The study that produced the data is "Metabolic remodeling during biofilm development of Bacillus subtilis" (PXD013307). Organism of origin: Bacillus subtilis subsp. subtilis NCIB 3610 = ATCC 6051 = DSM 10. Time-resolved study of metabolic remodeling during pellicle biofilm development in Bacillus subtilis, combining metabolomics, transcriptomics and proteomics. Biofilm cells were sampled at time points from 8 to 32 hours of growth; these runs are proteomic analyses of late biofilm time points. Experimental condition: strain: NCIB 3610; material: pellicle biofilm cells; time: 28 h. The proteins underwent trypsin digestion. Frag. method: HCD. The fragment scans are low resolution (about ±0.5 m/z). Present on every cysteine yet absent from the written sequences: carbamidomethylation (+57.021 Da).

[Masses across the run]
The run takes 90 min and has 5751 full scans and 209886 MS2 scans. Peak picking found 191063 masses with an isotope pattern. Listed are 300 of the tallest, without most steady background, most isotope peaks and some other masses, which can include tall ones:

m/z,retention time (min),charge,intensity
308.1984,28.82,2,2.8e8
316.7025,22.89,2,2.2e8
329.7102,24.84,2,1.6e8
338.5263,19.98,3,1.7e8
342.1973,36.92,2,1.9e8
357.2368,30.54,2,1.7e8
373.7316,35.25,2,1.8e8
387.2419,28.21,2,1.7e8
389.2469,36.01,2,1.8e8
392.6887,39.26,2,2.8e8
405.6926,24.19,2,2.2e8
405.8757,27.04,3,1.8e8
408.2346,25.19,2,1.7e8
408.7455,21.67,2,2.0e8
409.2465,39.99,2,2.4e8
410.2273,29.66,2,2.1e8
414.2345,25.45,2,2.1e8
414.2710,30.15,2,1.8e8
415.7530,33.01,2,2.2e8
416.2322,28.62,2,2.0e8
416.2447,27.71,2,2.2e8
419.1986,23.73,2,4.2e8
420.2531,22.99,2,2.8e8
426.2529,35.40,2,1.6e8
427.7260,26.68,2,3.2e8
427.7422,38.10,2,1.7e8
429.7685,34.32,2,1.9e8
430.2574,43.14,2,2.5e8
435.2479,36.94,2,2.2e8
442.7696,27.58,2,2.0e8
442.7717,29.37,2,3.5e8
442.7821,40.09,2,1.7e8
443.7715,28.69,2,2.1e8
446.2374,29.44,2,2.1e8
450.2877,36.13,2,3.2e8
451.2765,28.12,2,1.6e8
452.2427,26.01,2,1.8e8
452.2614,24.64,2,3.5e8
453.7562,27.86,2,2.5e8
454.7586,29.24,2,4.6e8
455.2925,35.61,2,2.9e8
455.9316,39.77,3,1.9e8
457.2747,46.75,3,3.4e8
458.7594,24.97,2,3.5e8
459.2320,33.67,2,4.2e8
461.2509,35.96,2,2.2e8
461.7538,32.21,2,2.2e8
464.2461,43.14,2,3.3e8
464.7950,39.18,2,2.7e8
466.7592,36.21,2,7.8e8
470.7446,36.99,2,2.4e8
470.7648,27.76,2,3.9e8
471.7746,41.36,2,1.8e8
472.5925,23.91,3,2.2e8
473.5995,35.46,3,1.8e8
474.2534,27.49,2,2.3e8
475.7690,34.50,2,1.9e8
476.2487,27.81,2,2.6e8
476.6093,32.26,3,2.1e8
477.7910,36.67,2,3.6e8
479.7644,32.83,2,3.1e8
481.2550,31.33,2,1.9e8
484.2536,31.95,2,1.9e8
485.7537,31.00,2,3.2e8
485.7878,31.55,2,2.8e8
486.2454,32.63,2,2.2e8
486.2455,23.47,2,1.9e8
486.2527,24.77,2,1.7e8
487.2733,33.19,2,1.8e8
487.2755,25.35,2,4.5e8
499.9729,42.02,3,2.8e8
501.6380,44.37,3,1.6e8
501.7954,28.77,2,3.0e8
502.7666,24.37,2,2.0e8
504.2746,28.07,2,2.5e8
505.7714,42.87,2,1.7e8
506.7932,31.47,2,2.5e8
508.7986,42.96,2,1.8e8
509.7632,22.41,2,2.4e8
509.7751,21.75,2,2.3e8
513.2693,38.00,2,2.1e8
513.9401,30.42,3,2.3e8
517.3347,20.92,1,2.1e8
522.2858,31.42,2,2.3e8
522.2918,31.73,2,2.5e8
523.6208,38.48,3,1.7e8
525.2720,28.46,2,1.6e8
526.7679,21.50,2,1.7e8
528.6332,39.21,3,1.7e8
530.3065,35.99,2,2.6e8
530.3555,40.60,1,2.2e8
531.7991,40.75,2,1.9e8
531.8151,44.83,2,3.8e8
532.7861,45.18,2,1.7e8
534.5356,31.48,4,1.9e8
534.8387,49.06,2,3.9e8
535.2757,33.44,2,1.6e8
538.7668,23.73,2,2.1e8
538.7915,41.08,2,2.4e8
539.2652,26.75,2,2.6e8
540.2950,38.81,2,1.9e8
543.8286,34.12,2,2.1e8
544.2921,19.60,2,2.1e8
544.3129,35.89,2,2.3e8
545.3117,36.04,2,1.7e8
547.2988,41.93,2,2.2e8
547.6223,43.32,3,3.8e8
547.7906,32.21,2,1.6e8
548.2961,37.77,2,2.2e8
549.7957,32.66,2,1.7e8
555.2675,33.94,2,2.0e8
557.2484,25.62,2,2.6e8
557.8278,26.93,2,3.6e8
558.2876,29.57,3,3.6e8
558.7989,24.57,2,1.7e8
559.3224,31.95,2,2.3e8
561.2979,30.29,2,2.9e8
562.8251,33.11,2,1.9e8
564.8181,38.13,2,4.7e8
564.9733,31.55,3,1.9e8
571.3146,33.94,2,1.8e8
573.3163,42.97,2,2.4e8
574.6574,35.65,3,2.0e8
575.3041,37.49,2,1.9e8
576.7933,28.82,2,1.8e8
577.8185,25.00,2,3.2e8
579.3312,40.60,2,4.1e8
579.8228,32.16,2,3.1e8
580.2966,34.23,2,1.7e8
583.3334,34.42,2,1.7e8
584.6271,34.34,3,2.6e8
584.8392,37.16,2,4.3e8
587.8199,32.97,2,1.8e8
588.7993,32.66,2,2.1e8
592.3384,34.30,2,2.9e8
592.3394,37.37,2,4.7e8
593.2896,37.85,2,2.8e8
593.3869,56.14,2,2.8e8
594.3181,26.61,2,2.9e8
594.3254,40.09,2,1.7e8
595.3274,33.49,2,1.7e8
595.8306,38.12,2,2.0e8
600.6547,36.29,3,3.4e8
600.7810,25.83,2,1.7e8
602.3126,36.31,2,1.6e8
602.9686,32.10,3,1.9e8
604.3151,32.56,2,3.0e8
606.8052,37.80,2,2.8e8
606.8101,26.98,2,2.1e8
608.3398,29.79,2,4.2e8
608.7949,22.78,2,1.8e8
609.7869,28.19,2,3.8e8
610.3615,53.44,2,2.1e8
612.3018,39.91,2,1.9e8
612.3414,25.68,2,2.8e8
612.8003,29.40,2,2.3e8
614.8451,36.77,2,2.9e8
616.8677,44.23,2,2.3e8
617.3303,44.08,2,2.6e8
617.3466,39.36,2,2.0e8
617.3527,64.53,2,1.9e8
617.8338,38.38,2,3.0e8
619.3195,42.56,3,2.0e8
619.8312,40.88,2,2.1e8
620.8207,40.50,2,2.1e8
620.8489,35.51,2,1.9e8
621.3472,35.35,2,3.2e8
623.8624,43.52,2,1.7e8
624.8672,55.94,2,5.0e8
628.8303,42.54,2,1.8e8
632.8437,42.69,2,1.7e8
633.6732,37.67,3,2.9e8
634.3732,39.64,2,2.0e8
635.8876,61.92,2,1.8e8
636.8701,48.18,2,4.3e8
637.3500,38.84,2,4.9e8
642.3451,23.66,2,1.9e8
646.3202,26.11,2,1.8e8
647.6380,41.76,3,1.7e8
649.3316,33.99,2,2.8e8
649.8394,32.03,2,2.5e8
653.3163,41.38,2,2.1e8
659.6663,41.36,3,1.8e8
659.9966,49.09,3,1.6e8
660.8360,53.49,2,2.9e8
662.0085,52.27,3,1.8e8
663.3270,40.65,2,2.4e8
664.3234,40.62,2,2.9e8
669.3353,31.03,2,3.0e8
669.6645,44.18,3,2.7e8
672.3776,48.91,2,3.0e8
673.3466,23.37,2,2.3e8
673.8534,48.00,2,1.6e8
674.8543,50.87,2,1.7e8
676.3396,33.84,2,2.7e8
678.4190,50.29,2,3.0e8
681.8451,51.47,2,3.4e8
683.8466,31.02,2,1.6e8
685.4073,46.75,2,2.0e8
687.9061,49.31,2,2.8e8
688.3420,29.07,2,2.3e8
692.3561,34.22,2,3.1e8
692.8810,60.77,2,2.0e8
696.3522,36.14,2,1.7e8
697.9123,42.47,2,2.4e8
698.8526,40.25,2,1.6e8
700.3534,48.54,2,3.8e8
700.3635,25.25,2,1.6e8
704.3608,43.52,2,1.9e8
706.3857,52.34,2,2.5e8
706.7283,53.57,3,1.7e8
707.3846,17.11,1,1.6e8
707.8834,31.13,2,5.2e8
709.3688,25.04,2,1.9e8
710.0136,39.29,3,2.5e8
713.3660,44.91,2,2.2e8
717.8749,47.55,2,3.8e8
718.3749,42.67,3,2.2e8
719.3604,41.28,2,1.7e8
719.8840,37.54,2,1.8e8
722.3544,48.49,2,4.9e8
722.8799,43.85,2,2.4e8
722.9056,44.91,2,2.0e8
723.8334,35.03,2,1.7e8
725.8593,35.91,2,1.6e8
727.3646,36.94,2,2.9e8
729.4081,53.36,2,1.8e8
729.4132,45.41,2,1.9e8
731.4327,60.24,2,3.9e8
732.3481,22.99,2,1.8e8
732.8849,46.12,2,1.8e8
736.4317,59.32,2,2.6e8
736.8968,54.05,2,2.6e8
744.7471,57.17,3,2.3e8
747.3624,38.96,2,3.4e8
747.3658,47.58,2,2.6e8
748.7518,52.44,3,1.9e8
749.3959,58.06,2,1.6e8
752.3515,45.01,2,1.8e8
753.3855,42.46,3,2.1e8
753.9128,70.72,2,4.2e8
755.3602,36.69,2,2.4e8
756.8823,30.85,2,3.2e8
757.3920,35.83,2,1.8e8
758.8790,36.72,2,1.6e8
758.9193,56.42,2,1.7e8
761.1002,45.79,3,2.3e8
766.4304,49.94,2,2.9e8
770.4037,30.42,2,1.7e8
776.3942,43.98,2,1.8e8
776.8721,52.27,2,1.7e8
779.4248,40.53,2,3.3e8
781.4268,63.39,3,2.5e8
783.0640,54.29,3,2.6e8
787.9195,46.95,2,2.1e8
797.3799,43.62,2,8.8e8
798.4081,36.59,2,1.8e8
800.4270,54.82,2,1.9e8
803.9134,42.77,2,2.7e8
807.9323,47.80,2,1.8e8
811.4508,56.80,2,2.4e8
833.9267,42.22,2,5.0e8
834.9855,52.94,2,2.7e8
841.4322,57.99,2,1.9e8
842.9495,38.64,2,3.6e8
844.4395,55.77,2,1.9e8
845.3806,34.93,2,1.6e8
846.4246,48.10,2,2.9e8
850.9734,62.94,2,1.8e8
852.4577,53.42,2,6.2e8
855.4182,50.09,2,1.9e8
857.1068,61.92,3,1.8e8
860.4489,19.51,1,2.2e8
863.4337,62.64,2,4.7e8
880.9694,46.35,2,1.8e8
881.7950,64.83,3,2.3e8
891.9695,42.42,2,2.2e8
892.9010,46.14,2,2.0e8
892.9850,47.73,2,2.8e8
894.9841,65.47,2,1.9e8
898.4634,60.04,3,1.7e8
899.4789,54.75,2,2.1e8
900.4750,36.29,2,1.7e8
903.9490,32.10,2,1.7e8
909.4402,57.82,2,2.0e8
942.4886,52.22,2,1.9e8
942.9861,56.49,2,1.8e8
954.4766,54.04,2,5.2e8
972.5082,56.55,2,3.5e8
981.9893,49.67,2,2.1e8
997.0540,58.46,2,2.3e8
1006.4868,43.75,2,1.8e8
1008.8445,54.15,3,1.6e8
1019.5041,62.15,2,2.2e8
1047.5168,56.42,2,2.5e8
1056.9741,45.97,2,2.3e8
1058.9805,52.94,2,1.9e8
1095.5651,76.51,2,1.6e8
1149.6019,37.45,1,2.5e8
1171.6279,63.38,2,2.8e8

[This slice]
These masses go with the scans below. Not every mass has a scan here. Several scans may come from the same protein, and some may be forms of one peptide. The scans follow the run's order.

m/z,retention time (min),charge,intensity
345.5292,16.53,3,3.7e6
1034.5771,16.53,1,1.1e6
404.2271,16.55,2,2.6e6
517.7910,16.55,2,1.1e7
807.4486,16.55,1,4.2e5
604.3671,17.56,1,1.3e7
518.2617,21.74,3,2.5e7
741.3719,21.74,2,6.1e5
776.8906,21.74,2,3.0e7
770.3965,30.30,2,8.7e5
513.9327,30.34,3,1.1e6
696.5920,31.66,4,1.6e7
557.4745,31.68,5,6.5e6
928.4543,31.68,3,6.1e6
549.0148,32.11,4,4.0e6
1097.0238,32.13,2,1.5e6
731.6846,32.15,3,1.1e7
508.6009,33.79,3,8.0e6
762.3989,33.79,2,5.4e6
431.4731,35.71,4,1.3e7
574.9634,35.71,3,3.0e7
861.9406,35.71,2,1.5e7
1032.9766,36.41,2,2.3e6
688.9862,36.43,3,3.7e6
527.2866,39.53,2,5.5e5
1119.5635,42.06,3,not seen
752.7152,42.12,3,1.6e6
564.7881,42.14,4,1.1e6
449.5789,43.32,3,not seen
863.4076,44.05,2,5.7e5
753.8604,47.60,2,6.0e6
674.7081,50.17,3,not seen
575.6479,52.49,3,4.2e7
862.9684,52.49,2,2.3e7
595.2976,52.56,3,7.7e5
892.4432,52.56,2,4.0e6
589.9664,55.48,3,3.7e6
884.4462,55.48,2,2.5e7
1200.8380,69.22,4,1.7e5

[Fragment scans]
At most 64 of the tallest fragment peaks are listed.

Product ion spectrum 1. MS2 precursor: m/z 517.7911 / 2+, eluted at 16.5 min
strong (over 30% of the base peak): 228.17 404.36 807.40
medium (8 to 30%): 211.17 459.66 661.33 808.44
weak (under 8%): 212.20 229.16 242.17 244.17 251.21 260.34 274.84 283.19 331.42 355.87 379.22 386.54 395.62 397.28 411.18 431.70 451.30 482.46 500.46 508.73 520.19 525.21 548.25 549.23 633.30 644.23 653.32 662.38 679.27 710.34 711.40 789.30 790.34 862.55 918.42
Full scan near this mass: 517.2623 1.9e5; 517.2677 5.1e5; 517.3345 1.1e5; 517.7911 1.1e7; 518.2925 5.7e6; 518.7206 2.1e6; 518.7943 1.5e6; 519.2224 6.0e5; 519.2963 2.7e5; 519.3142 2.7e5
Ranking:
#1 VQPGQQHLK, probability 99%
Protein: 1-pyrroline-5-carboxylate dehydrogenase 2 (putC, P94391)
Annotated peaks: 211.17 (b2-NH3), 228.17 (b2), 260.34 (y2), 397.28 (y3), 404.36 (y7²⁺), 508.73 (precursor-H2O²⁺), 710.34 (y6), 711.40 (y6 iso1), 807.40 (y7), 808.44 (y7 iso1)

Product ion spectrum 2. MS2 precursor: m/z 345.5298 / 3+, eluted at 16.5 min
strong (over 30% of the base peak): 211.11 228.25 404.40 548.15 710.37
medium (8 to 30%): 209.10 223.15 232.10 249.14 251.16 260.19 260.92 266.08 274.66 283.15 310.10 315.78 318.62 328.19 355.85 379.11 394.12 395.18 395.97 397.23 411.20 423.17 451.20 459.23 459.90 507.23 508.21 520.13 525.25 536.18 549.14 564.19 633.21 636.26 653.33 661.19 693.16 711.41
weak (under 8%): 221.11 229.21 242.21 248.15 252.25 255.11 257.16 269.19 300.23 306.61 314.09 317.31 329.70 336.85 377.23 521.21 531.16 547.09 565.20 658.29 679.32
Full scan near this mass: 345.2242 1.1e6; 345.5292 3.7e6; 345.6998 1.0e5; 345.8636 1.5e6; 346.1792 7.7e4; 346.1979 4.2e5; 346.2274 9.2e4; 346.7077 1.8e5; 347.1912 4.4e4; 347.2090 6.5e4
The same neutral mass as scan 1, in a different charge state and at about the same time. Shared peaks include scan 1's b2, y2, y3, y6 and y7²⁺.
Ranking:
#1 VQPGQQHLK, probability 99%
Protein: 1-pyrroline-5-carboxylate dehydrogenase 2 (putC, P94391)
Annotated peaks: 211.11 (b2-NH3), 228.25 (b2), 242.21 (y2-H2O), 260.19 (y2), 355.85 (y6²⁺), 397.23 (y3), 404.40 (y7²⁺), 525.25 (y4), 653.33 (y5), 710.37 (y6), 711.41 (y6 iso1)

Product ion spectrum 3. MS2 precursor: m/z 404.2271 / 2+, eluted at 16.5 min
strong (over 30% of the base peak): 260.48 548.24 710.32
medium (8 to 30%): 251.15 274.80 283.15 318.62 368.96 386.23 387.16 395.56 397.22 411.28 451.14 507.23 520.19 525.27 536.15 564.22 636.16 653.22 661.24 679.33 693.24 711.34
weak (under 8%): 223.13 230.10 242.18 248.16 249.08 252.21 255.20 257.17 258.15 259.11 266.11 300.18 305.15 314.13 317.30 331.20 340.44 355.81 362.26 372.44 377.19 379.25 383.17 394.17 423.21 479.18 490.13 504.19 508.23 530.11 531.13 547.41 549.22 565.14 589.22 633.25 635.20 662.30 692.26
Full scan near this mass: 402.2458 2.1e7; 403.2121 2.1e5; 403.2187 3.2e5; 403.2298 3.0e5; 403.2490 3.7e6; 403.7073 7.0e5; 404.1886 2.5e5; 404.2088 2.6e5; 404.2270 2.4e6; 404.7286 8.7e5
Compared with scan 2, the neutral mass is about 227.13 Da lighter. The two peak together, so the shorter may have broken off the longer in the ion source. Recurring here: that scan's y3, y4, y5 and y6.
Ranking:
#1 PGQQHLK, probability 99%
Protein: 1-pyrroline-5-carboxylate dehydrogenase 2 (putC, P94391)
Annotated peaks: 242.18 (y2-H2O), 255.20 (a3), 266.11 (b3-NH3), 274.80 (b5²⁺), 283.15 (b3), 379.25 (y3-H2O), 394.17 (b4-NH3), 397.22 (y3), 411.28 (b4), 520.19 (a5), 525.27 (y4), 548.24 (b5), 549.22 (b5 iso1), 653.22 (y5), 661.24 (b6), 662.30 (b6 iso1), 710.32 (y6), 711.34 (y6 iso1)

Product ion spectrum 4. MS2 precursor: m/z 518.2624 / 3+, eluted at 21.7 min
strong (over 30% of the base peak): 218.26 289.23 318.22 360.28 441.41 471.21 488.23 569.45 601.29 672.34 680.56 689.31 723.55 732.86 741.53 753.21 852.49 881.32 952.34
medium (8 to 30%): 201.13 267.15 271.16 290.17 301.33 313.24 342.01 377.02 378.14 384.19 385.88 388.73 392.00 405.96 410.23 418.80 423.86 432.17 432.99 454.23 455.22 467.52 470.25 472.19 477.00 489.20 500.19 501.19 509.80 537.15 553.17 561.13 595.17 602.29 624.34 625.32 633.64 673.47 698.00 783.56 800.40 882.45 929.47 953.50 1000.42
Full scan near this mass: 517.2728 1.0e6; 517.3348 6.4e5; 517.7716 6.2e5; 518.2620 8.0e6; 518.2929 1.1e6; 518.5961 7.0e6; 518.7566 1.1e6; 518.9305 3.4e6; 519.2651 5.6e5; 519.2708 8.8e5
Ranking:
#1 ASQEHAEQAIQAAAK, probability 99%
Protein: 1-pyrroline-5-carboxylate dehydrogenase 2 (putC, P94391)
Annotated peaks: 218.26 (y2), 271.16 (y3-H2O), 289.23 (y3), 301.33 (y6²⁺), 360.28 (y4), 377.02 (b7²⁺), 432.17 (b8-H2O²⁺), 441.41 (b8²⁺), 470.25 (y5-H2O), 471.21 (y5-NH3), 472.19 (y5-NH3 iso1), 477.00 (b9²⁺), 488.23 (y5), 489.20 (y5 iso1), 501.19 (y10²⁺), 553.17 (b5), 569.45 (y11²⁺), 601.29 (y6), 602.29 (y6 iso1), 672.34 (y7), 673.47 (y7 iso1), 698.00 (y13²⁺), 741.53 (y14²⁺), 753.21 (b7), 800.40 (y8), 881.32 (b8), 882.45 (b8 iso1), 929.47 (y9), 952.34 (b9), 953.50 (b9 iso1), 1000.42 (y10)

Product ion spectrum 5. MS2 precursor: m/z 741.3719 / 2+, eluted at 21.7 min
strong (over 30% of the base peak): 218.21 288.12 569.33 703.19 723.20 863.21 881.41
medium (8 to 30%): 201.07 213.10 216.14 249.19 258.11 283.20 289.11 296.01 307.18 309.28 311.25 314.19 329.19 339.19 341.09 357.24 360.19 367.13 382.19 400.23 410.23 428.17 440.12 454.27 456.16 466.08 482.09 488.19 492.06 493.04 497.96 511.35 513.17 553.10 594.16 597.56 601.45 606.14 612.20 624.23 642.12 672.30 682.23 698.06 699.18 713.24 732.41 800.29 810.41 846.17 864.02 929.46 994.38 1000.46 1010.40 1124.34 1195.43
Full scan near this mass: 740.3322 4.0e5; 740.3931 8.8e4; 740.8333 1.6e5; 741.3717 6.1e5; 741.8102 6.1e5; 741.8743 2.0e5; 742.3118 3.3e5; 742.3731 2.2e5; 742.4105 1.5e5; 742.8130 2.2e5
Relative to scan 4, this peptide measures about 71.04 Da lighter. The two peak together, so the shorter may have broken off the longer in the ion source. The peaks in common include scan 4's y5, y6, y7, y8, y9, y10, y11²⁺ and y13²⁺. Moved by the same mass: scan 4's b5 to 482.09 (b4 here), b7 to 682.23 (b6 here), b8 to 810.41 (b7 here), b9 to 881.41 (b8 here).
Ranking:
#1 SQEHAEQAIQAAAK, probability 99%
Protein: 1-pyrroline-5-carboxylate dehydrogenase 2 (putC, P94391)
Annotated peaks: 201.07 (y2-NH3), 216.14 (b2), 218.21 (y2), 289.11 (y3), 360.19 (y4), 482.09 (b4), 488.19 (y5), 553.10 (b5), 569.33 (y11²⁺), 601.45 (y6), 672.30 (y7), 682.23 (b6), 698.06 (y13²⁺), 732.41 (precursor-H2O²⁺), 800.29 (y8), 810.41 (b7), 881.41 (b8), 929.46 (y9), 994.38 (b9), 1000.46 (y10)

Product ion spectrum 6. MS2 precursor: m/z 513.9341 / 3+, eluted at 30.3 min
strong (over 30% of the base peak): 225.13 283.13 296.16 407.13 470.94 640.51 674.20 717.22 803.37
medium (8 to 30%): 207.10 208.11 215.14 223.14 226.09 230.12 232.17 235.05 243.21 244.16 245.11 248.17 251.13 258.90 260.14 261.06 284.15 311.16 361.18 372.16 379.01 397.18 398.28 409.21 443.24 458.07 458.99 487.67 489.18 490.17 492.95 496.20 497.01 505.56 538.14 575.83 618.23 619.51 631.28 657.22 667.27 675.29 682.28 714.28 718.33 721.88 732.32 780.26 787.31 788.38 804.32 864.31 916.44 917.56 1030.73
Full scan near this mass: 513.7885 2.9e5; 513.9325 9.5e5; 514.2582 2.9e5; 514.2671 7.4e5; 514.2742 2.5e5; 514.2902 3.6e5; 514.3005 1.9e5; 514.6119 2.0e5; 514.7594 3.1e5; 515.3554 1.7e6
Ranking:
#1 IM[+15.9949]SYIEIGKQEGR, probability 99%
Protein: 1-pyrroline-5-carboxylate dehydrogenase 2 (putC, P94391)
Annotated peaks: 232.17 (y2), 361.18 (y3), 458.99 (y8²⁺), 489.18 (y4), 640.51 (y11²⁺), 674.20 (y6), 675.29 (y6 iso1), 787.31 (y7), 788.38 (y7 iso1), 916.44 (y8)

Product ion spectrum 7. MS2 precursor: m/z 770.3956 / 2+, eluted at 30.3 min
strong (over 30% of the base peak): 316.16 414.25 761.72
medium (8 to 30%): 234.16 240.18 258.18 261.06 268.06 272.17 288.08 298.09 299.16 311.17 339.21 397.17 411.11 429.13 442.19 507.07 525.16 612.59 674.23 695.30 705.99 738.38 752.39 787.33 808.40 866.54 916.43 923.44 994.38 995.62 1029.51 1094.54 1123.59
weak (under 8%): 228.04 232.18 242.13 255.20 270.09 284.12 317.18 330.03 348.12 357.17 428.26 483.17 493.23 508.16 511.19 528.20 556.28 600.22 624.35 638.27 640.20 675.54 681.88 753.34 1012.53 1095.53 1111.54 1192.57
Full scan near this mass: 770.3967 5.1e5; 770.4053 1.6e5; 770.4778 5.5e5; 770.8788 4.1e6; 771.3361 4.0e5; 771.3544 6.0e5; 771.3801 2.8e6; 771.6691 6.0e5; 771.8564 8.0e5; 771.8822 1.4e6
Same neutral mass as scan 6, in a different charge state and at about the same time. Recurring here: scan 6's y2, y6, y7, y8 and y11²⁺.
Ranking:
#1 IM[+15.9949]SYIEIGKQEGR, probability 99%
Protein: 1-pyrroline-5-carboxylate dehydrogenase 2 (putC, P94391)
Annotated peaks: 232.18 (y2), 261.06 (b2), 330.03 (b3-H2O), 348.12 (b3), 483.17 (a4), 493.23 (b4-H2O), 511.19 (b4), 600.22 (y5-NH3), 624.35 (b5), 640.20 (y11²⁺), 674.23 (y6), 753.34 (b6), 761.72 (precursor-H2O²⁺), 787.33 (y7), 916.43 (y8), 923.44 (b8), 1012.53 (y9-NH3), 1029.51 (y9), 1192.57 (y10)

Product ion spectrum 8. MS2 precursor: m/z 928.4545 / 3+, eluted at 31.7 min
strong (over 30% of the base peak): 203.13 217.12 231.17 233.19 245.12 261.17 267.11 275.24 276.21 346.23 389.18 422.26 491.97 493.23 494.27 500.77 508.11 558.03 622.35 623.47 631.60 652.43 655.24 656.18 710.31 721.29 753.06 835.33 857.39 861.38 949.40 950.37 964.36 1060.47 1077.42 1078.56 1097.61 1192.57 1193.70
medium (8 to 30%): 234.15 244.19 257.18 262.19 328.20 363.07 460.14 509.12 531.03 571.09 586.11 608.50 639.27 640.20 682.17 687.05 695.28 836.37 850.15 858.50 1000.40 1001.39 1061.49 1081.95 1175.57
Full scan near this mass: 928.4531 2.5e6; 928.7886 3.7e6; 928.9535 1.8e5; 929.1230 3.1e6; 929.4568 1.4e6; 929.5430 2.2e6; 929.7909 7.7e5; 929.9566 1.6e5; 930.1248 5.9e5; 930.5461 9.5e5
Ranking:
#1 TTPYKHEPFTNFQDQNNVEAFKK, probability 99%
Protein: 1-pyrroline-5-carboxylate dehydrogenase 2 (putC, P94391)
Annotated peaks: 203.13 (b2), 257.18 (y2-H2O), 275.24 (y2), 422.26 (y3), 493.23 (y4), 622.35 (y5), 623.47 (y5 iso1), 710.31 (b6-H2O), 721.29 (y6 or b18³⁺), 835.33 (y7), 836.37 (y7 iso1), 857.39 (b7), 858.50 (b7 iso1), 861.38 (y21³⁺), 949.40 (y8), 950.37 (y8 iso1), 964.36 (y16²⁺), 1077.42 (y9), 1081.95 (b18²⁺), 1175.57 (y10-NH3), 1192.57 (y10), 1193.70 (y10 iso1)

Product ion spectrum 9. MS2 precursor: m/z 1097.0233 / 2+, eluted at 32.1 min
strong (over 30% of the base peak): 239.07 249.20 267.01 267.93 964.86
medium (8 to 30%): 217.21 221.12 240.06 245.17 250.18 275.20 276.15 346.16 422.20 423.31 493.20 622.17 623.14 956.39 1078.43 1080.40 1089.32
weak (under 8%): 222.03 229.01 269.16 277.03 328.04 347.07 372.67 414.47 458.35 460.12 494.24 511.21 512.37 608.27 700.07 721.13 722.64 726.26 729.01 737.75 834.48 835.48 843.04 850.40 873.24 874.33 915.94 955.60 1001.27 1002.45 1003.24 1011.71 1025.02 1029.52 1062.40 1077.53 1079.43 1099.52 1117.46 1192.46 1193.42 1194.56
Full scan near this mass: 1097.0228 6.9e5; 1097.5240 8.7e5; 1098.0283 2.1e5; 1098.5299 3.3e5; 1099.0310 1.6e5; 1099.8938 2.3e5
Against scan 8, this peptide measures about 590.31 Da lighter. Recurring here: that scan's y2, y3, y4, y5, y9 and y10. Moved by the same mass: that scan's b7 to 267.01 (b2 here).
Ranking:
#1 HEPFTNFQDQNNVEAFKK, probability 99%
Protein: 1-pyrroline-5-carboxylate dehydrogenase 2 (putC, P94391)
Annotated peaks: 239.07 (a2), 267.01 (b2), 275.20 (y2), 346.16 (b3-H2O), 422.20 (y3), 493.20 (y4), 494.24 (y4 iso1), 511.21 (b4), 622.17 (y5), 726.26 (b6), 873.24 (b7), 1001.27 (b8), 1077.53 (y9), 1192.46 (y10), 1193.42 (y10 iso1)

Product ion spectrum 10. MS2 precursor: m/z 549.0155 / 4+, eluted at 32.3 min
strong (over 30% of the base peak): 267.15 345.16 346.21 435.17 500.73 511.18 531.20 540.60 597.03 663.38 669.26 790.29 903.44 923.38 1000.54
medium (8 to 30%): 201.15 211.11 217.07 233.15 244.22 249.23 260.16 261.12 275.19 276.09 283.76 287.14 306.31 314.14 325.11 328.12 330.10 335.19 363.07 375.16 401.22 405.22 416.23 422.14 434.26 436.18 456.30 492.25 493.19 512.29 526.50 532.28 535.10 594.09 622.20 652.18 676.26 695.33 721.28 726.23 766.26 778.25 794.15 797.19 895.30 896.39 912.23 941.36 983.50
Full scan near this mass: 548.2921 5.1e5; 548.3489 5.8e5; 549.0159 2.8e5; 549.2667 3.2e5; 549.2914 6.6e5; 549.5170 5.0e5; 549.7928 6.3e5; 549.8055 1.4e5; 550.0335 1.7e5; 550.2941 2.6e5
Same neutral mass as scan 9, at another charge and at about the same time. Recurring here: scan 9's b2, b4, b6, y2, y3 and y5.
Ranking:
#1 HEPFTNFQDQNNVEAFKK, probability 99%
Protein: 1-pyrroline-5-carboxylate dehydrogenase 2 (putC, P94391)
Annotated peaks: 267.15 (b2), 275.19 (y2), 405.22 (y3-NH3), 422.14 (y3), 511.18 (b4), 512.29 (b4 iso1), 597.03 (y10²⁺), 622.20 (y5), 721.28 (y6), 726.23 (b6)

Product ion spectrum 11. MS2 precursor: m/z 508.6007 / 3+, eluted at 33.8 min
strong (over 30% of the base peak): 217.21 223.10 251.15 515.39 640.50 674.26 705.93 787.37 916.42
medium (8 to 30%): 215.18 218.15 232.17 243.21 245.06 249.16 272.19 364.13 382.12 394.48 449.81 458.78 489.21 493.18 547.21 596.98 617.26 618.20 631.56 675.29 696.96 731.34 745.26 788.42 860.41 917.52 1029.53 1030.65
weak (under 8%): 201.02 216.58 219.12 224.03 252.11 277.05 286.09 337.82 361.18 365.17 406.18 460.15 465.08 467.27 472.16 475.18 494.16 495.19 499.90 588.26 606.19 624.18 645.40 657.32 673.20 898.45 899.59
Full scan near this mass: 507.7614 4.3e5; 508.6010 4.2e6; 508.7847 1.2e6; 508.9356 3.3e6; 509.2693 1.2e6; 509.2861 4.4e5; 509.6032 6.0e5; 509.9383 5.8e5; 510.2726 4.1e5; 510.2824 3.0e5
Compared with scan 7, this peptide measures about 16.00 Da lighter. Shared peaks include scan 7's y2, y6, y7, y8, y9 and y11²⁺. Shifted by that mass: that scan's b2 to 245.06, b4 to 495.19.
Ranking:
#1 IMSYIEIGKQEGR, probability 99%
Protein: 1-pyrroline-5-carboxylate dehydrogenase 2 (putC, P94391)
Annotated peaks: 217.21 (a2), 232.17 (y2), 245.06 (b2), 361.18 (y3), 394.48 (y7²⁺), 449.81 (y8-H2O²⁺), 458.78 (y8²⁺), 472.16 (y4-NH3), 489.21 (y4), 495.19 (b4), 515.39 (y9²⁺), 596.98 (y10²⁺), 617.26 (y5), 640.50 (y11²⁺), 657.32 (y6-NH3), 674.26 (y6), 696.96 (y12-H2O²⁺), 705.93 (y12²⁺), 787.37 (y7), 788.42 (y7 iso1), 898.45 (y8-H2O), 899.59 (y8-H2O iso1), 916.42 (y8), 917.52 (y8 iso1), 1029.53 (y9), 1030.65 (y9 iso1)

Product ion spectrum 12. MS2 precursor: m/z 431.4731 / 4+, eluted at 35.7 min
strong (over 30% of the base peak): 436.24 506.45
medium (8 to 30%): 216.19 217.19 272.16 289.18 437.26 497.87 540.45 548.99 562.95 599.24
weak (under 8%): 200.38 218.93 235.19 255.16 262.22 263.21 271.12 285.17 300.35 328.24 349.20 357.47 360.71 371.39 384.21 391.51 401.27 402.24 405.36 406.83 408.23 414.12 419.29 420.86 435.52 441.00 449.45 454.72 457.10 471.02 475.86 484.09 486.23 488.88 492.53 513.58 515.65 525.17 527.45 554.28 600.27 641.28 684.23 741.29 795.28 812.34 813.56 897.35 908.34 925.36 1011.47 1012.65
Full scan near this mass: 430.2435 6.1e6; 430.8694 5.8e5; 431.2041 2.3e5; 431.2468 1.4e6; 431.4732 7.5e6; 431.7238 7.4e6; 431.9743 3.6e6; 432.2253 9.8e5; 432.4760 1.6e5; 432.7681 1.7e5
Ranking:
#1 AKQEFHVGNLYFNR, probability 99%
Protein: 1-pyrroline-5-carboxylate dehydrogenase 2 (putC, P94391)
Annotated peaks: 272.16 (y2-NH3), 289.18 (y2), 328.24 (b3), 420.86 (b7²⁺), 436.24 (y3), 437.26 (y3 iso1), 457.10 (b4), 506.45 (b9²⁺), 562.95 (b10²⁺), 599.24 (y4), 600.27 (y4 iso1), 741.29 (b6), 897.35 (b8), 1011.47 (b9), 1012.65 (b9 iso1)

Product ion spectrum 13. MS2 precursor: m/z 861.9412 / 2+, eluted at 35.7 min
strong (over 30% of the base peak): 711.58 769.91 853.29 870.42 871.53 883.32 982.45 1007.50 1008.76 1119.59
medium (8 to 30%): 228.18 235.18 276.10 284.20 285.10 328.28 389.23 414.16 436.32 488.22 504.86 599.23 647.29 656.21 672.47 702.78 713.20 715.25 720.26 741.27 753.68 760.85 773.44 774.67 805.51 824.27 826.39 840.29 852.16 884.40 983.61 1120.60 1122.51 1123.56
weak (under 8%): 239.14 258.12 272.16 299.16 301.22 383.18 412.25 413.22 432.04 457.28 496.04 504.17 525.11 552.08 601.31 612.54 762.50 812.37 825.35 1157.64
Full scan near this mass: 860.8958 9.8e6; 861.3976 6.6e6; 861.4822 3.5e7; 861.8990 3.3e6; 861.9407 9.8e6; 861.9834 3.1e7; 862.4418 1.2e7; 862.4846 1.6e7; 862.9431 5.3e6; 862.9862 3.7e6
Same neutral mass as scan 12, at another charge and at about the same time. Shared peaks include scan 12's b3, b4, b6, y3 and y4.
Ranking:
#1 AKQEFHVGNLYFNR, probability 99%
Protein: 1-pyrroline-5-carboxylate dehydrogenase 2 (putC, P94391)
Annotated peaks: 272.16 (y2-NH3), 328.28 (b3), 436.32 (y3), 457.28 (b4), 599.23 (y4), 713.20 (a6), 741.27 (b6), 762.50 (y12²⁺), 812.37 (a7), 826.39 (y6), 840.29 (b7), 853.29 (precursor-H2O²⁺), 883.32 (y7), 884.40 (y7 iso1), 982.45 (y8), 983.61 (y8 iso1), 1119.59 (y9), 1120.60 (y9 iso1)

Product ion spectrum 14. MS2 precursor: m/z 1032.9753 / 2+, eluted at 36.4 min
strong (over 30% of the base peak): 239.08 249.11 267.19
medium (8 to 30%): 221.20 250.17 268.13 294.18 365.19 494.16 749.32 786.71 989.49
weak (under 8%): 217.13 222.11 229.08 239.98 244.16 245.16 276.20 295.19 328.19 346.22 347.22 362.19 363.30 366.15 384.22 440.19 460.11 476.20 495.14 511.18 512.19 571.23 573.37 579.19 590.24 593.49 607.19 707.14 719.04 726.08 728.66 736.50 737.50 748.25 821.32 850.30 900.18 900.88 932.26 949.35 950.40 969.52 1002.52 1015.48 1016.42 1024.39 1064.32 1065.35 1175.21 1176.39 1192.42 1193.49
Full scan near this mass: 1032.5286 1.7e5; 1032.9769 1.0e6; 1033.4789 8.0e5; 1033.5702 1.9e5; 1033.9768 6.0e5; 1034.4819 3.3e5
Against scan 9, this peptide measures about 128.10 Da lighter. Shared peaks include scan 9's b2 and b4. Shifted by that mass: that scan's y3 to 294.18 (y2 here), y4 to 365.19 (y3 here), y5 to 494.16 (y4 here), y9 to 949.35 (y8 here).
Ranking:
#1 HEPFTNFQDQNNVEAFK, probability 99%
Protein: 1-pyrroline-5-carboxylate dehydrogenase 2 (putC, P94391)
Annotated peaks: 239.08 (a2), 249.11 (b2-H2O), 267.19 (b2), 276.20 (y2-H2O), 294.18 (y2), 346.22 (b3-H2O), 365.19 (y3), 476.20 (y4-H2O), 494.16 (y4), 511.18 (b4), 593.49 (y5), 786.71 (b13²⁺), 821.32 (y7), 949.35 (y8), 1192.42 (y10)

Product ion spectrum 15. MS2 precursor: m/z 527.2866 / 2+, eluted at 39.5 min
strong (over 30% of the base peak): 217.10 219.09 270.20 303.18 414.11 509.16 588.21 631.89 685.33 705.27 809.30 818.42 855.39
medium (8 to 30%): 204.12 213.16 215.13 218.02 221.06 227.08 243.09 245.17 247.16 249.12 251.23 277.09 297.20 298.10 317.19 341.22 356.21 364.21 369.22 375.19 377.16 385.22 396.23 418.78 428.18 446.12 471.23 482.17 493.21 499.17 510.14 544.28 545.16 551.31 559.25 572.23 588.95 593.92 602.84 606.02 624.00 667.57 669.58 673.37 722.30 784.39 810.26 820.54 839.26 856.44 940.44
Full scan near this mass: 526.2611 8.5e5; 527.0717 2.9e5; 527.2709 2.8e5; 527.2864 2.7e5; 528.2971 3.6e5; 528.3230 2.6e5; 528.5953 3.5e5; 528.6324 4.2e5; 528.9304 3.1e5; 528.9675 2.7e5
Against scan 11, the neutral mass is about 470.22 Da lighter. Shared peaks include that scan's b2. Moved by the same mass: scan 11's y6 to 204.12 (y2 here), y7 to 317.19 (y3 here), y8 to 446.12 (y4 here), y9 to 559.25 (y5 here).
Ranking:
#1 IMSYIEIGK, probability 99%
Protein: 1-pyrroline-5-carboxylate dehydrogenase 2 (putC, P94391)
Annotated peaks: 204.12 (y2), 217.10 (a2), 227.08 (b2-H2O), 245.17 (b2), 317.19 (y3), 446.12 (y4), 559.25 (y5), 722.30 (y6), 809.30 (y7), 810.26 (y7 iso1), 940.44 (y8)

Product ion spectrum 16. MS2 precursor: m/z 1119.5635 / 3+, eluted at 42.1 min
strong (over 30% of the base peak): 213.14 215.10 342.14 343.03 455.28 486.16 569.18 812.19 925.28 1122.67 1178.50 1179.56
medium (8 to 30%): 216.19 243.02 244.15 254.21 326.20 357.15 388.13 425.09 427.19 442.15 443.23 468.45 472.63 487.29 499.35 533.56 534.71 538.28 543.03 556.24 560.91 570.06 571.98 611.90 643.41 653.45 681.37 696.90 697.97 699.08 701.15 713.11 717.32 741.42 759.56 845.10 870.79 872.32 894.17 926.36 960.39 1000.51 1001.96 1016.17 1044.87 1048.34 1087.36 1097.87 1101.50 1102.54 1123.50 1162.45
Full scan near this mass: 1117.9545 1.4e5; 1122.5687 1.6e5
Ranking:
#1 VIEITESKVTAKPDSADVYMGPVIDQGSYDK at M+1, probability 90%
Protein: 1-pyrroline-5-carboxylate dehydrogenase 2 (putC, P94391)
Annotated peaks: 213.14 (b2), 342.14 (b3), 425.09 (y3), 455.28 (b4), 538.28 (b5-H2O), 556.24 (b5), 569.18 (y5), 699.08 (b13²⁺), 812.19 (y7), 925.28 (y8), 926.36 (y8 iso1), 1178.50 (y11), 1179.56 (y11 iso1)

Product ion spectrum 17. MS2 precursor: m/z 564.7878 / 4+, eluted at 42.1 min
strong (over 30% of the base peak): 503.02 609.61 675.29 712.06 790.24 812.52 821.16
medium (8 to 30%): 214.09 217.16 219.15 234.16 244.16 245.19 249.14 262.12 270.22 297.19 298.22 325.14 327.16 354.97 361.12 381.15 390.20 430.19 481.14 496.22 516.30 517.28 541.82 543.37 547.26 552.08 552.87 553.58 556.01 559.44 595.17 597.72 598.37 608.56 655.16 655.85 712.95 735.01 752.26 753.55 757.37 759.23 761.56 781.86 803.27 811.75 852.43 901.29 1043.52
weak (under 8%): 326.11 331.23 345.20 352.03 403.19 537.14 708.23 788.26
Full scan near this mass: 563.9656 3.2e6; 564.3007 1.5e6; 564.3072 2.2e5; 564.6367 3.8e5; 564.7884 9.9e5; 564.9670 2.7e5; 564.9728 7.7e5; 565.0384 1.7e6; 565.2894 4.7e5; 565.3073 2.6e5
Ranking:
#1 GVVNFVPGSGAEVGDYLVDHPK, probability 90%
Protein: 1-pyrroline-5-carboxylate dehydrogenase 2 (putC, P94391)
Annotated peaks: 244.16 (y2), 352.03 (b4-H2O), 381.15 (y3), 496.22 (y4), 517.28 (b5), 595.17 (y5), 598.37 (b13-H2O²⁺ or b6-H2O), 708.23 (y6), 752.26 (b8-H2O), 821.16 (y16²⁺), 1043.52 (y9)

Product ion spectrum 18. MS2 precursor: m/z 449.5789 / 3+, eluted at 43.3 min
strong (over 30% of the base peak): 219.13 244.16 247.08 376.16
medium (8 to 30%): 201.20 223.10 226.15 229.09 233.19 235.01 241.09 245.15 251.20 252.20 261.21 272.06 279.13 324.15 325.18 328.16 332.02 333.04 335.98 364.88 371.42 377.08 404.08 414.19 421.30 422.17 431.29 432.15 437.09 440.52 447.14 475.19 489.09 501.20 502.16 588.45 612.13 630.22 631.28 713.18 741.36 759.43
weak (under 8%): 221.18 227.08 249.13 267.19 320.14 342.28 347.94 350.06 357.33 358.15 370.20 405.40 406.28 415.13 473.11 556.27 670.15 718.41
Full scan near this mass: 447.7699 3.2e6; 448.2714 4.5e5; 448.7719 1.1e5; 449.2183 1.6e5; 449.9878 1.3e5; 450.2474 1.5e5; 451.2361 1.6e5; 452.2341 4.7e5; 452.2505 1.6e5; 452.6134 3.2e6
Ranking:
#1 FVEVLEESGLPK, probability 99%
Protein: 1-pyrroline-5-carboxylate dehydrogenase 2 (putC, P94391)
Annotated peaks: 219.13 (a2), 226.15 (y2-H2O), 229.09 (b2-H2O), 244.16 (y2), 247.08 (b2), 357.33 (y3), 376.16 (b3), 377.08 (b3 iso1), 414.19 (y4), 415.13 (y4 iso1), 475.19 (b4), 501.20 (y5), 502.16 (y5 iso1), 630.22 (y6), 631.28 (y6 iso1), 759.43 (y7)

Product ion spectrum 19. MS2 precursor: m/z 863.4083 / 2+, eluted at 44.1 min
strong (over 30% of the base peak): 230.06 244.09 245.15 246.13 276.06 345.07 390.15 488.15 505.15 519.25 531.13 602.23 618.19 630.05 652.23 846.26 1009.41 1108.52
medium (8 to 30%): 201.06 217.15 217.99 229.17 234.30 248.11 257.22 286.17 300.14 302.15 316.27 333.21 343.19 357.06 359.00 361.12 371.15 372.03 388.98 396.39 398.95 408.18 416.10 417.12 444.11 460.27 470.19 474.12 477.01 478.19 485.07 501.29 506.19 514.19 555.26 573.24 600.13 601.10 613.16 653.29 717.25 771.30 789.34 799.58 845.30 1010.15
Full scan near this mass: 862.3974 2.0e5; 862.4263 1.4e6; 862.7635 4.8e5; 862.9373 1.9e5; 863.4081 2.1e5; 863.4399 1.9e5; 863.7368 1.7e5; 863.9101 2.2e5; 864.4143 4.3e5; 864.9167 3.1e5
Ranking:
#1 N[+0.9840]CTGAIVGYHPFGGFK, probability 98%
Protein: 1-pyrroline-5-carboxylate dehydrogenase 2 (putC, P94391)
Annotated peaks: 248.11 (a2), 276.06 (b2), 333.21 (y3-H2O), 359.00 (b3-H2O), 390.15 (y4-H2O), 408.18 (y4), 416.10 (b4-H2O), 488.15 (b5-NH3), 505.15 (b5), 506.19 (b5 iso1), 555.26 (y5), 600.13 (b6-H2O), 601.10 (b6-NH3), 618.19 (b6), 652.23 (y6), 653.29 (y6 iso1), 717.25 (b7), 771.30 (y7-H2O), 789.34 (y7), 1009.41 (y9), 1108.52 (y10)

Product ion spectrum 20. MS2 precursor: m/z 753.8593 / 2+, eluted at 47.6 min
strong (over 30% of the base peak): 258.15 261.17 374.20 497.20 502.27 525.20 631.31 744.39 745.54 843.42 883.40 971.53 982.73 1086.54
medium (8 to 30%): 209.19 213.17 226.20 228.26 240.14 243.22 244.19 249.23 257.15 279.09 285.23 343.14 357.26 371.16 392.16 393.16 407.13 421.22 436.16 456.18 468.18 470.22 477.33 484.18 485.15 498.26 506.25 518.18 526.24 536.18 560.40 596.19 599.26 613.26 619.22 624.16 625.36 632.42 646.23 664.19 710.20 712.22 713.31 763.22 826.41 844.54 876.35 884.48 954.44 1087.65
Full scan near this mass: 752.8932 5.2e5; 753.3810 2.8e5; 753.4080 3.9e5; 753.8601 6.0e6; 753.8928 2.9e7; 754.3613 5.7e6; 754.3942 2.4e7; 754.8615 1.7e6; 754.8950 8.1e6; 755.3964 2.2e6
Against scan 12, this peptide measures about 216.16 Da lighter. Shared peaks include scan 12's y3 and y4. Shifted by that mass: that scan's b6 to 525.20 (b4 here).
Ranking:
#1 [-17.0265]-QEFHVGNLYFNR, probability 99%
Protein: 1-pyrroline-5-carboxylate dehydrogenase 2 (putC, P94391)
Annotated peaks: 213.17 (a2), 371.16 (b3-NH3), 436.16 (y3), 497.20 (a4), 525.20 (b4), 526.24 (b4 iso1), 560.40 (y9²⁺), 596.19 (a5), 599.26 (y4), 624.16 (b5), 664.19 (b6-NH3), 712.22 (y5), 744.39 (precursor-H2O²⁺), 826.41 (y6), 883.40 (y7), 884.48 (y7 iso1), 982.73 (y8)

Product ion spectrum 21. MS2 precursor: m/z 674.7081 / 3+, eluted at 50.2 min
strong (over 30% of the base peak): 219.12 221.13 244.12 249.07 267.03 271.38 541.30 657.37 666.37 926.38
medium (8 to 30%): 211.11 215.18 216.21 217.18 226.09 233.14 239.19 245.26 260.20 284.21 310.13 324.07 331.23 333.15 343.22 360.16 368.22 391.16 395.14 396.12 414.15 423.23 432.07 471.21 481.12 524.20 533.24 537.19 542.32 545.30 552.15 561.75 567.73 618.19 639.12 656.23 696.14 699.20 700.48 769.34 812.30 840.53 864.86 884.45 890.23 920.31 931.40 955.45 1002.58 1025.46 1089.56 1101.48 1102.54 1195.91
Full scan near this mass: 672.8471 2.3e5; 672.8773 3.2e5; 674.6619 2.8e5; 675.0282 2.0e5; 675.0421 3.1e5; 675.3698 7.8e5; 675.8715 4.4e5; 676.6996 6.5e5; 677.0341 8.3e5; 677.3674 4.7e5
Ranking:
#1 GYFIKPTIFADLDPK[+70.0419]AR, probability 80%
Protein: 1-pyrroline-5-carboxylate dehydrogenase 2 (putC, P94391), if the peptide is right
Annotated peaks: 221.13 (b2), 271.38 (y4²⁺), 368.22 (b3), 481.12 (b4), 541.30 (y4), 542.32 (y4 iso1), 656.23 (y5), 769.34 (y6), 884.45 (y7), 920.31 (b8), 955.45 (y8)

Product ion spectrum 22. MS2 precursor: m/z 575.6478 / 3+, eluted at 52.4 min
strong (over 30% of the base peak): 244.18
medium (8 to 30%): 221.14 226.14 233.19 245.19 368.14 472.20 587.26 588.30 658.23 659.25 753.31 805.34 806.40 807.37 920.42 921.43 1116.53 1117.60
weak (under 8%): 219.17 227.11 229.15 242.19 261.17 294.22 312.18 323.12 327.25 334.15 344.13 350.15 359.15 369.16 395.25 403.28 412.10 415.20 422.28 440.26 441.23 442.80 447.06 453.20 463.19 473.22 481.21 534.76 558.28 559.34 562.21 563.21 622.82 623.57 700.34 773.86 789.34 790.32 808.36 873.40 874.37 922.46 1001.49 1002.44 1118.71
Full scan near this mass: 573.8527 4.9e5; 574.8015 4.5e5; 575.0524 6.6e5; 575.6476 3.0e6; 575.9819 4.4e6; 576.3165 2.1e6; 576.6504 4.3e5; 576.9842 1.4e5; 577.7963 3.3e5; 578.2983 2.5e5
Ranking:
#1 GYFIKPTIFADLDPK, probability 99%
Protein: 1-pyrroline-5-carboxylate dehydrogenase 2 (putC, P94391)
Annotated peaks: 221.14 (b2), 226.14 (y2-H2O), 244.18 (y2), 350.15 (b3-H2O), 359.15 (y3), 368.14 (b3), 369.16 (b3 iso1), 403.28 (y7²⁺), 463.19 (b4-H2O), 472.20 (y4), 473.22 (y4 iso1), 481.21 (b4), 587.26 (y5), 588.30 (y5 iso1), 622.82 (y11²⁺), 658.23 (y6), 659.25 (y6 iso1), 753.31 (y13²⁺), 789.34 (b7-H2O), 805.34 (y7), 806.40 (y7 iso1), 807.37 (b7), 808.36 (b7 iso1), 920.42 (b8), 1001.49 (y9-H2O), 1116.53 (y10)

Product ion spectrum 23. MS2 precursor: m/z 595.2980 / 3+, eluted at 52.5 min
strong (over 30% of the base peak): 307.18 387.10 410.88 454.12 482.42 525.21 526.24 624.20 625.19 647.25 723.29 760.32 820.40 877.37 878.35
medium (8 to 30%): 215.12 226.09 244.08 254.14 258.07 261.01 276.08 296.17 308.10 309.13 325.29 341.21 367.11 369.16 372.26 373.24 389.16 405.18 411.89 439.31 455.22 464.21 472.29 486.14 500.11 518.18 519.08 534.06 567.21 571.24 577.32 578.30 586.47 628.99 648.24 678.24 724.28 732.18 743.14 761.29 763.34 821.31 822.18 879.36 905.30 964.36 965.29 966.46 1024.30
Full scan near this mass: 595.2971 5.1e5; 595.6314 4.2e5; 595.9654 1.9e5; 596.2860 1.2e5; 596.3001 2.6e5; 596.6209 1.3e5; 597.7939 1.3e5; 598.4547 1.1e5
Ranking:
#1 LM[+15.9949]QEEIFGPVVAFCK, probability 99%
Protein: 1-pyrroline-5-carboxylate dehydrogenase 2 (putC, P94391)
Annotated peaks: 261.01 (b2), 307.18 (y2), 389.16 (b3), 410.88 (y7²⁺), 439.31 (y8²⁺), 454.12 (y3 or b7²⁺), 518.18 (b4), 525.21 (y4), 526.24 (y4 iso1), 624.20 (y5), 647.25 (b5), 648.24 (b5 iso1), 723.29 (y6), 724.28 (y6 iso1), 760.32 (b6), 761.29 (b6 iso1), 820.40 (y7), 821.31 (y7 iso1), 877.37 (y8), 878.35 (y8 iso1), 964.36 (b8)

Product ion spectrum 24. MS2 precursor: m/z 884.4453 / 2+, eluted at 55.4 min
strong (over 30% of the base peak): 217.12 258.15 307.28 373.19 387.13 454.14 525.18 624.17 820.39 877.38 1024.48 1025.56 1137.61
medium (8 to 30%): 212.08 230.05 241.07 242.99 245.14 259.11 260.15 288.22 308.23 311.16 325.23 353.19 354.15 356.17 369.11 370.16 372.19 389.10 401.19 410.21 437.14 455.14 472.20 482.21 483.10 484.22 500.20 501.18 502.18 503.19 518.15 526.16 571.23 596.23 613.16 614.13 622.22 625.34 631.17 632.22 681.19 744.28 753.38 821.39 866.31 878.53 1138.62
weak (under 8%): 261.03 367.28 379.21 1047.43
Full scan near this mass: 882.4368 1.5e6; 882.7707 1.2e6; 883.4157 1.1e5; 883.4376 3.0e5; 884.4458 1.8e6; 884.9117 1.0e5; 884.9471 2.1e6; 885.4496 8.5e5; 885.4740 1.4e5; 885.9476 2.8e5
Compared with scan 23, the neutral mass is about 16.00 Da lighter. Recurring here: that scan's y2, y4, y5, y7 and y8. Shifted by that mass: that scan's b2 to 245.14, b3 to 373.19, b4 to 502.18, b5 to 631.17, b6 to 744.28.
Ranking:
#1 LMQEEIFGPVVAFCK, probability 99%
Protein: 1-pyrroline-5-carboxylate dehydrogenase 2 (putC, P94391)
Annotated peaks: 217.12 (a2), 245.14 (b2), 307.28 (y2), 356.17 (b3-NH3), 373.19 (b3), 437.14 (y3-NH3), 454.14 (y3), 502.18 (b4), 503.19 (b4 iso1), 525.18 (y4), 526.16 (y4 iso1), 613.16 (b5-H2O), 624.17 (y5), 625.34 (y5 iso1), 631.17 (b5), 632.22 (b5 iso1), 744.28 (b6), 820.39 (y7), 821.39 (y7 iso1), 877.38 (y8), 878.53 (y8 iso1), 1024.48 (y9), 1025.56 (y9 iso1), 1137.61 (y10), 1138.62 (y10 iso1)

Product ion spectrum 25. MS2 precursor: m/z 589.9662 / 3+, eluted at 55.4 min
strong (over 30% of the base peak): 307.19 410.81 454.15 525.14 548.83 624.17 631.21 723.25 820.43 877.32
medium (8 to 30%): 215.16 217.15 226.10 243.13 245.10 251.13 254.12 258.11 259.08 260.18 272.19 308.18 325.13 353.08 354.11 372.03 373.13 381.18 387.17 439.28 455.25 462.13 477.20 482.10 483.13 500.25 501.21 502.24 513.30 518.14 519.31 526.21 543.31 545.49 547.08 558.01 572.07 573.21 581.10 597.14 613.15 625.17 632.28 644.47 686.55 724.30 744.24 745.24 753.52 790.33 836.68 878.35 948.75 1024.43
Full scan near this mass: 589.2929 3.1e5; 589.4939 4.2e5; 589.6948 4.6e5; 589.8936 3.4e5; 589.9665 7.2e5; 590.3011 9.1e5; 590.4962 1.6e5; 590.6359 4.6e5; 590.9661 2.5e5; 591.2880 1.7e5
The same neutral mass as scan 24, in a different charge state and at about the same time. Shared peaks include that scan's b6, y2, y3, y4, y5, y7, y8 and y9.
Ranking:
#1 LMQEEIFGPVVAFCK, probability 99%
Protein: 1-pyrroline-5-carboxylate dehydrogenase 2 (putC, P94391)
Annotated peaks: 217.15 (a2), 245.10 (b2), 307.19 (y2), 373.13 (b3), 410.81 (y7²⁺), 439.28 (y8²⁺), 454.15 (y3), 455.25 (y3 iso1), 502.24 (b4), 525.14 (y4), 526.21 (y4 iso1), 613.15 (b5-H2O or b11-H2O²⁺), 624.17 (y5), 625.17 (y5 iso1), 631.21 (b5), 632.28 (b5 iso1), 723.25 (y6), 724.30 (y6 iso1), 744.24 (b6), 745.24 (b6 iso1), 820.43 (y7), 877.32 (y8), 878.35 (y8 iso1), 1024.43 (y9)

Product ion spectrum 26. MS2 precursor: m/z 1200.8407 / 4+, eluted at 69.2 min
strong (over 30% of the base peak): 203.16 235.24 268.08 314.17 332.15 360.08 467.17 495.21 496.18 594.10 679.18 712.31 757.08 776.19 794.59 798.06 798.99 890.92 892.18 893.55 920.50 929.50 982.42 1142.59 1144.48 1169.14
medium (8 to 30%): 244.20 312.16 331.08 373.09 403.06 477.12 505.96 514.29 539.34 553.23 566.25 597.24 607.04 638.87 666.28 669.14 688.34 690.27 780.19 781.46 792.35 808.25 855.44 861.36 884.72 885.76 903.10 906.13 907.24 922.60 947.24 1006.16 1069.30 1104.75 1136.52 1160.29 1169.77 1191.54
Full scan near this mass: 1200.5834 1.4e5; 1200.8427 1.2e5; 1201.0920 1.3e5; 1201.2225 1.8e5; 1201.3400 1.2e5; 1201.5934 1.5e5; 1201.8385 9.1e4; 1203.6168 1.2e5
Ranking: no peptide assigned

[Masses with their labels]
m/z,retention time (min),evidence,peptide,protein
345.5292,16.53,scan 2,VQPGQQHLK,putC
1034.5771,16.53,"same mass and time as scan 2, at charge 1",VQPGQQHLK,putC
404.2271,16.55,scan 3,PGQQHLK,putC
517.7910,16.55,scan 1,VQPGQQHLK,putC
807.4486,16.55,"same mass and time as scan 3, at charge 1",PGQQHLK,putC
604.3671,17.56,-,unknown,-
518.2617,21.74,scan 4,ASQEHAEQAIQAAAK,putC
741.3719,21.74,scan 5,SQEHAEQAIQAAAK,putC
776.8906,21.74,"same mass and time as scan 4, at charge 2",ASQEHAEQAIQAAAK,putC
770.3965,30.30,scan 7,IM[+15.9949]SYIEIGKQEGR,putC
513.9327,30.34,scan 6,IM[+15.9949]SYIEIGKQEGR,putC
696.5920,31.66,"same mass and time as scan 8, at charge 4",TTPYKHEPFTNFQDQNNVEAFKK,putC
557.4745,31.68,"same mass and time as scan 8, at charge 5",TTPYKHEPFTNFQDQNNVEAFKK,putC
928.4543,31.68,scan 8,TTPYKHEPFTNFQDQNNVEAFKK,putC
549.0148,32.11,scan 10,HEPFTNFQDQNNVEAFKK,putC
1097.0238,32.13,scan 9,HEPFTNFQDQNNVEAFKK,putC
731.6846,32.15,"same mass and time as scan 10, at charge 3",HEPFTNFQDQNNVEAFKK,putC
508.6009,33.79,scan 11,IMSYIEIGKQEGR,putC
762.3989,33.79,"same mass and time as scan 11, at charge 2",IMSYIEIGKQEGR,putC
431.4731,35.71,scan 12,AKQEFHVGNLYFNR,putC
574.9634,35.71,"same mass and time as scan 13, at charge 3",AKQEFHVGNLYFNR,putC
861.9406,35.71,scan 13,AKQEFHVGNLYFNR,putC
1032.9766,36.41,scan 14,HEPFTNFQDQNNVEAFK,putC
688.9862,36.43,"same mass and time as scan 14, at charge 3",HEPFTNFQDQNNVEAFK,putC
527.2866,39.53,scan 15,IMSYIEIGK,putC
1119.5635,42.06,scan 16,VIEITESKVTAKPDSADVYMGPVIDQGSYDK at M+1,putC
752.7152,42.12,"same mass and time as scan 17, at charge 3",GVVNFVPGSGAEVGDYLVDHPK,putC
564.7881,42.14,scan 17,GVVNFVPGSGAEVGDYLVDHPK,putC
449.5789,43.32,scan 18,FVEVLEESGLPK,putC
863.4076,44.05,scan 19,N[+0.9840]CTGAIVGYHPFGGFK,putC
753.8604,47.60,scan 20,[-17.0265]-QEFHVGNLYFNR,putC
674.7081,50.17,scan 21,GYFIKPTIFADLDPK[+70.0419]AR (uncertain),"putC, if the peptide is right"
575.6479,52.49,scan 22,GYFIKPTIFADLDPK,putC
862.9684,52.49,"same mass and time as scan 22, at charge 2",GYFIKPTIFADLDPK,putC
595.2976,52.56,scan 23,LM[+15.9949]QEEIFGPVVAFCK,putC
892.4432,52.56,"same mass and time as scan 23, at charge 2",LM[+15.9949]QEEIFGPVVAFCK,putC
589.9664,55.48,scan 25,LMQEEIFGPVVAFCK,putC
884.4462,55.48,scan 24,LMQEEIFGPVVAFCK,putC
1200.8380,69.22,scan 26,unknown,-

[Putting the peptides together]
- Scans 1, 2, 3, 4, 5, 6, 7, 8, 9, 10, 11, 12, 13, 14, 15, 16, 17, 18, 19, 20, 22, 23, 24 and 25: 17 peptides of 1-pyrroline-5-carboxylate dehydrogenase 2 (putC, P94391). These scans cover residues 2-24, 70-84, 217-250, 273-281, 340-383, 395-409, 412-426 and 459-488 of its 515 residues. Scan 21 may belong here too.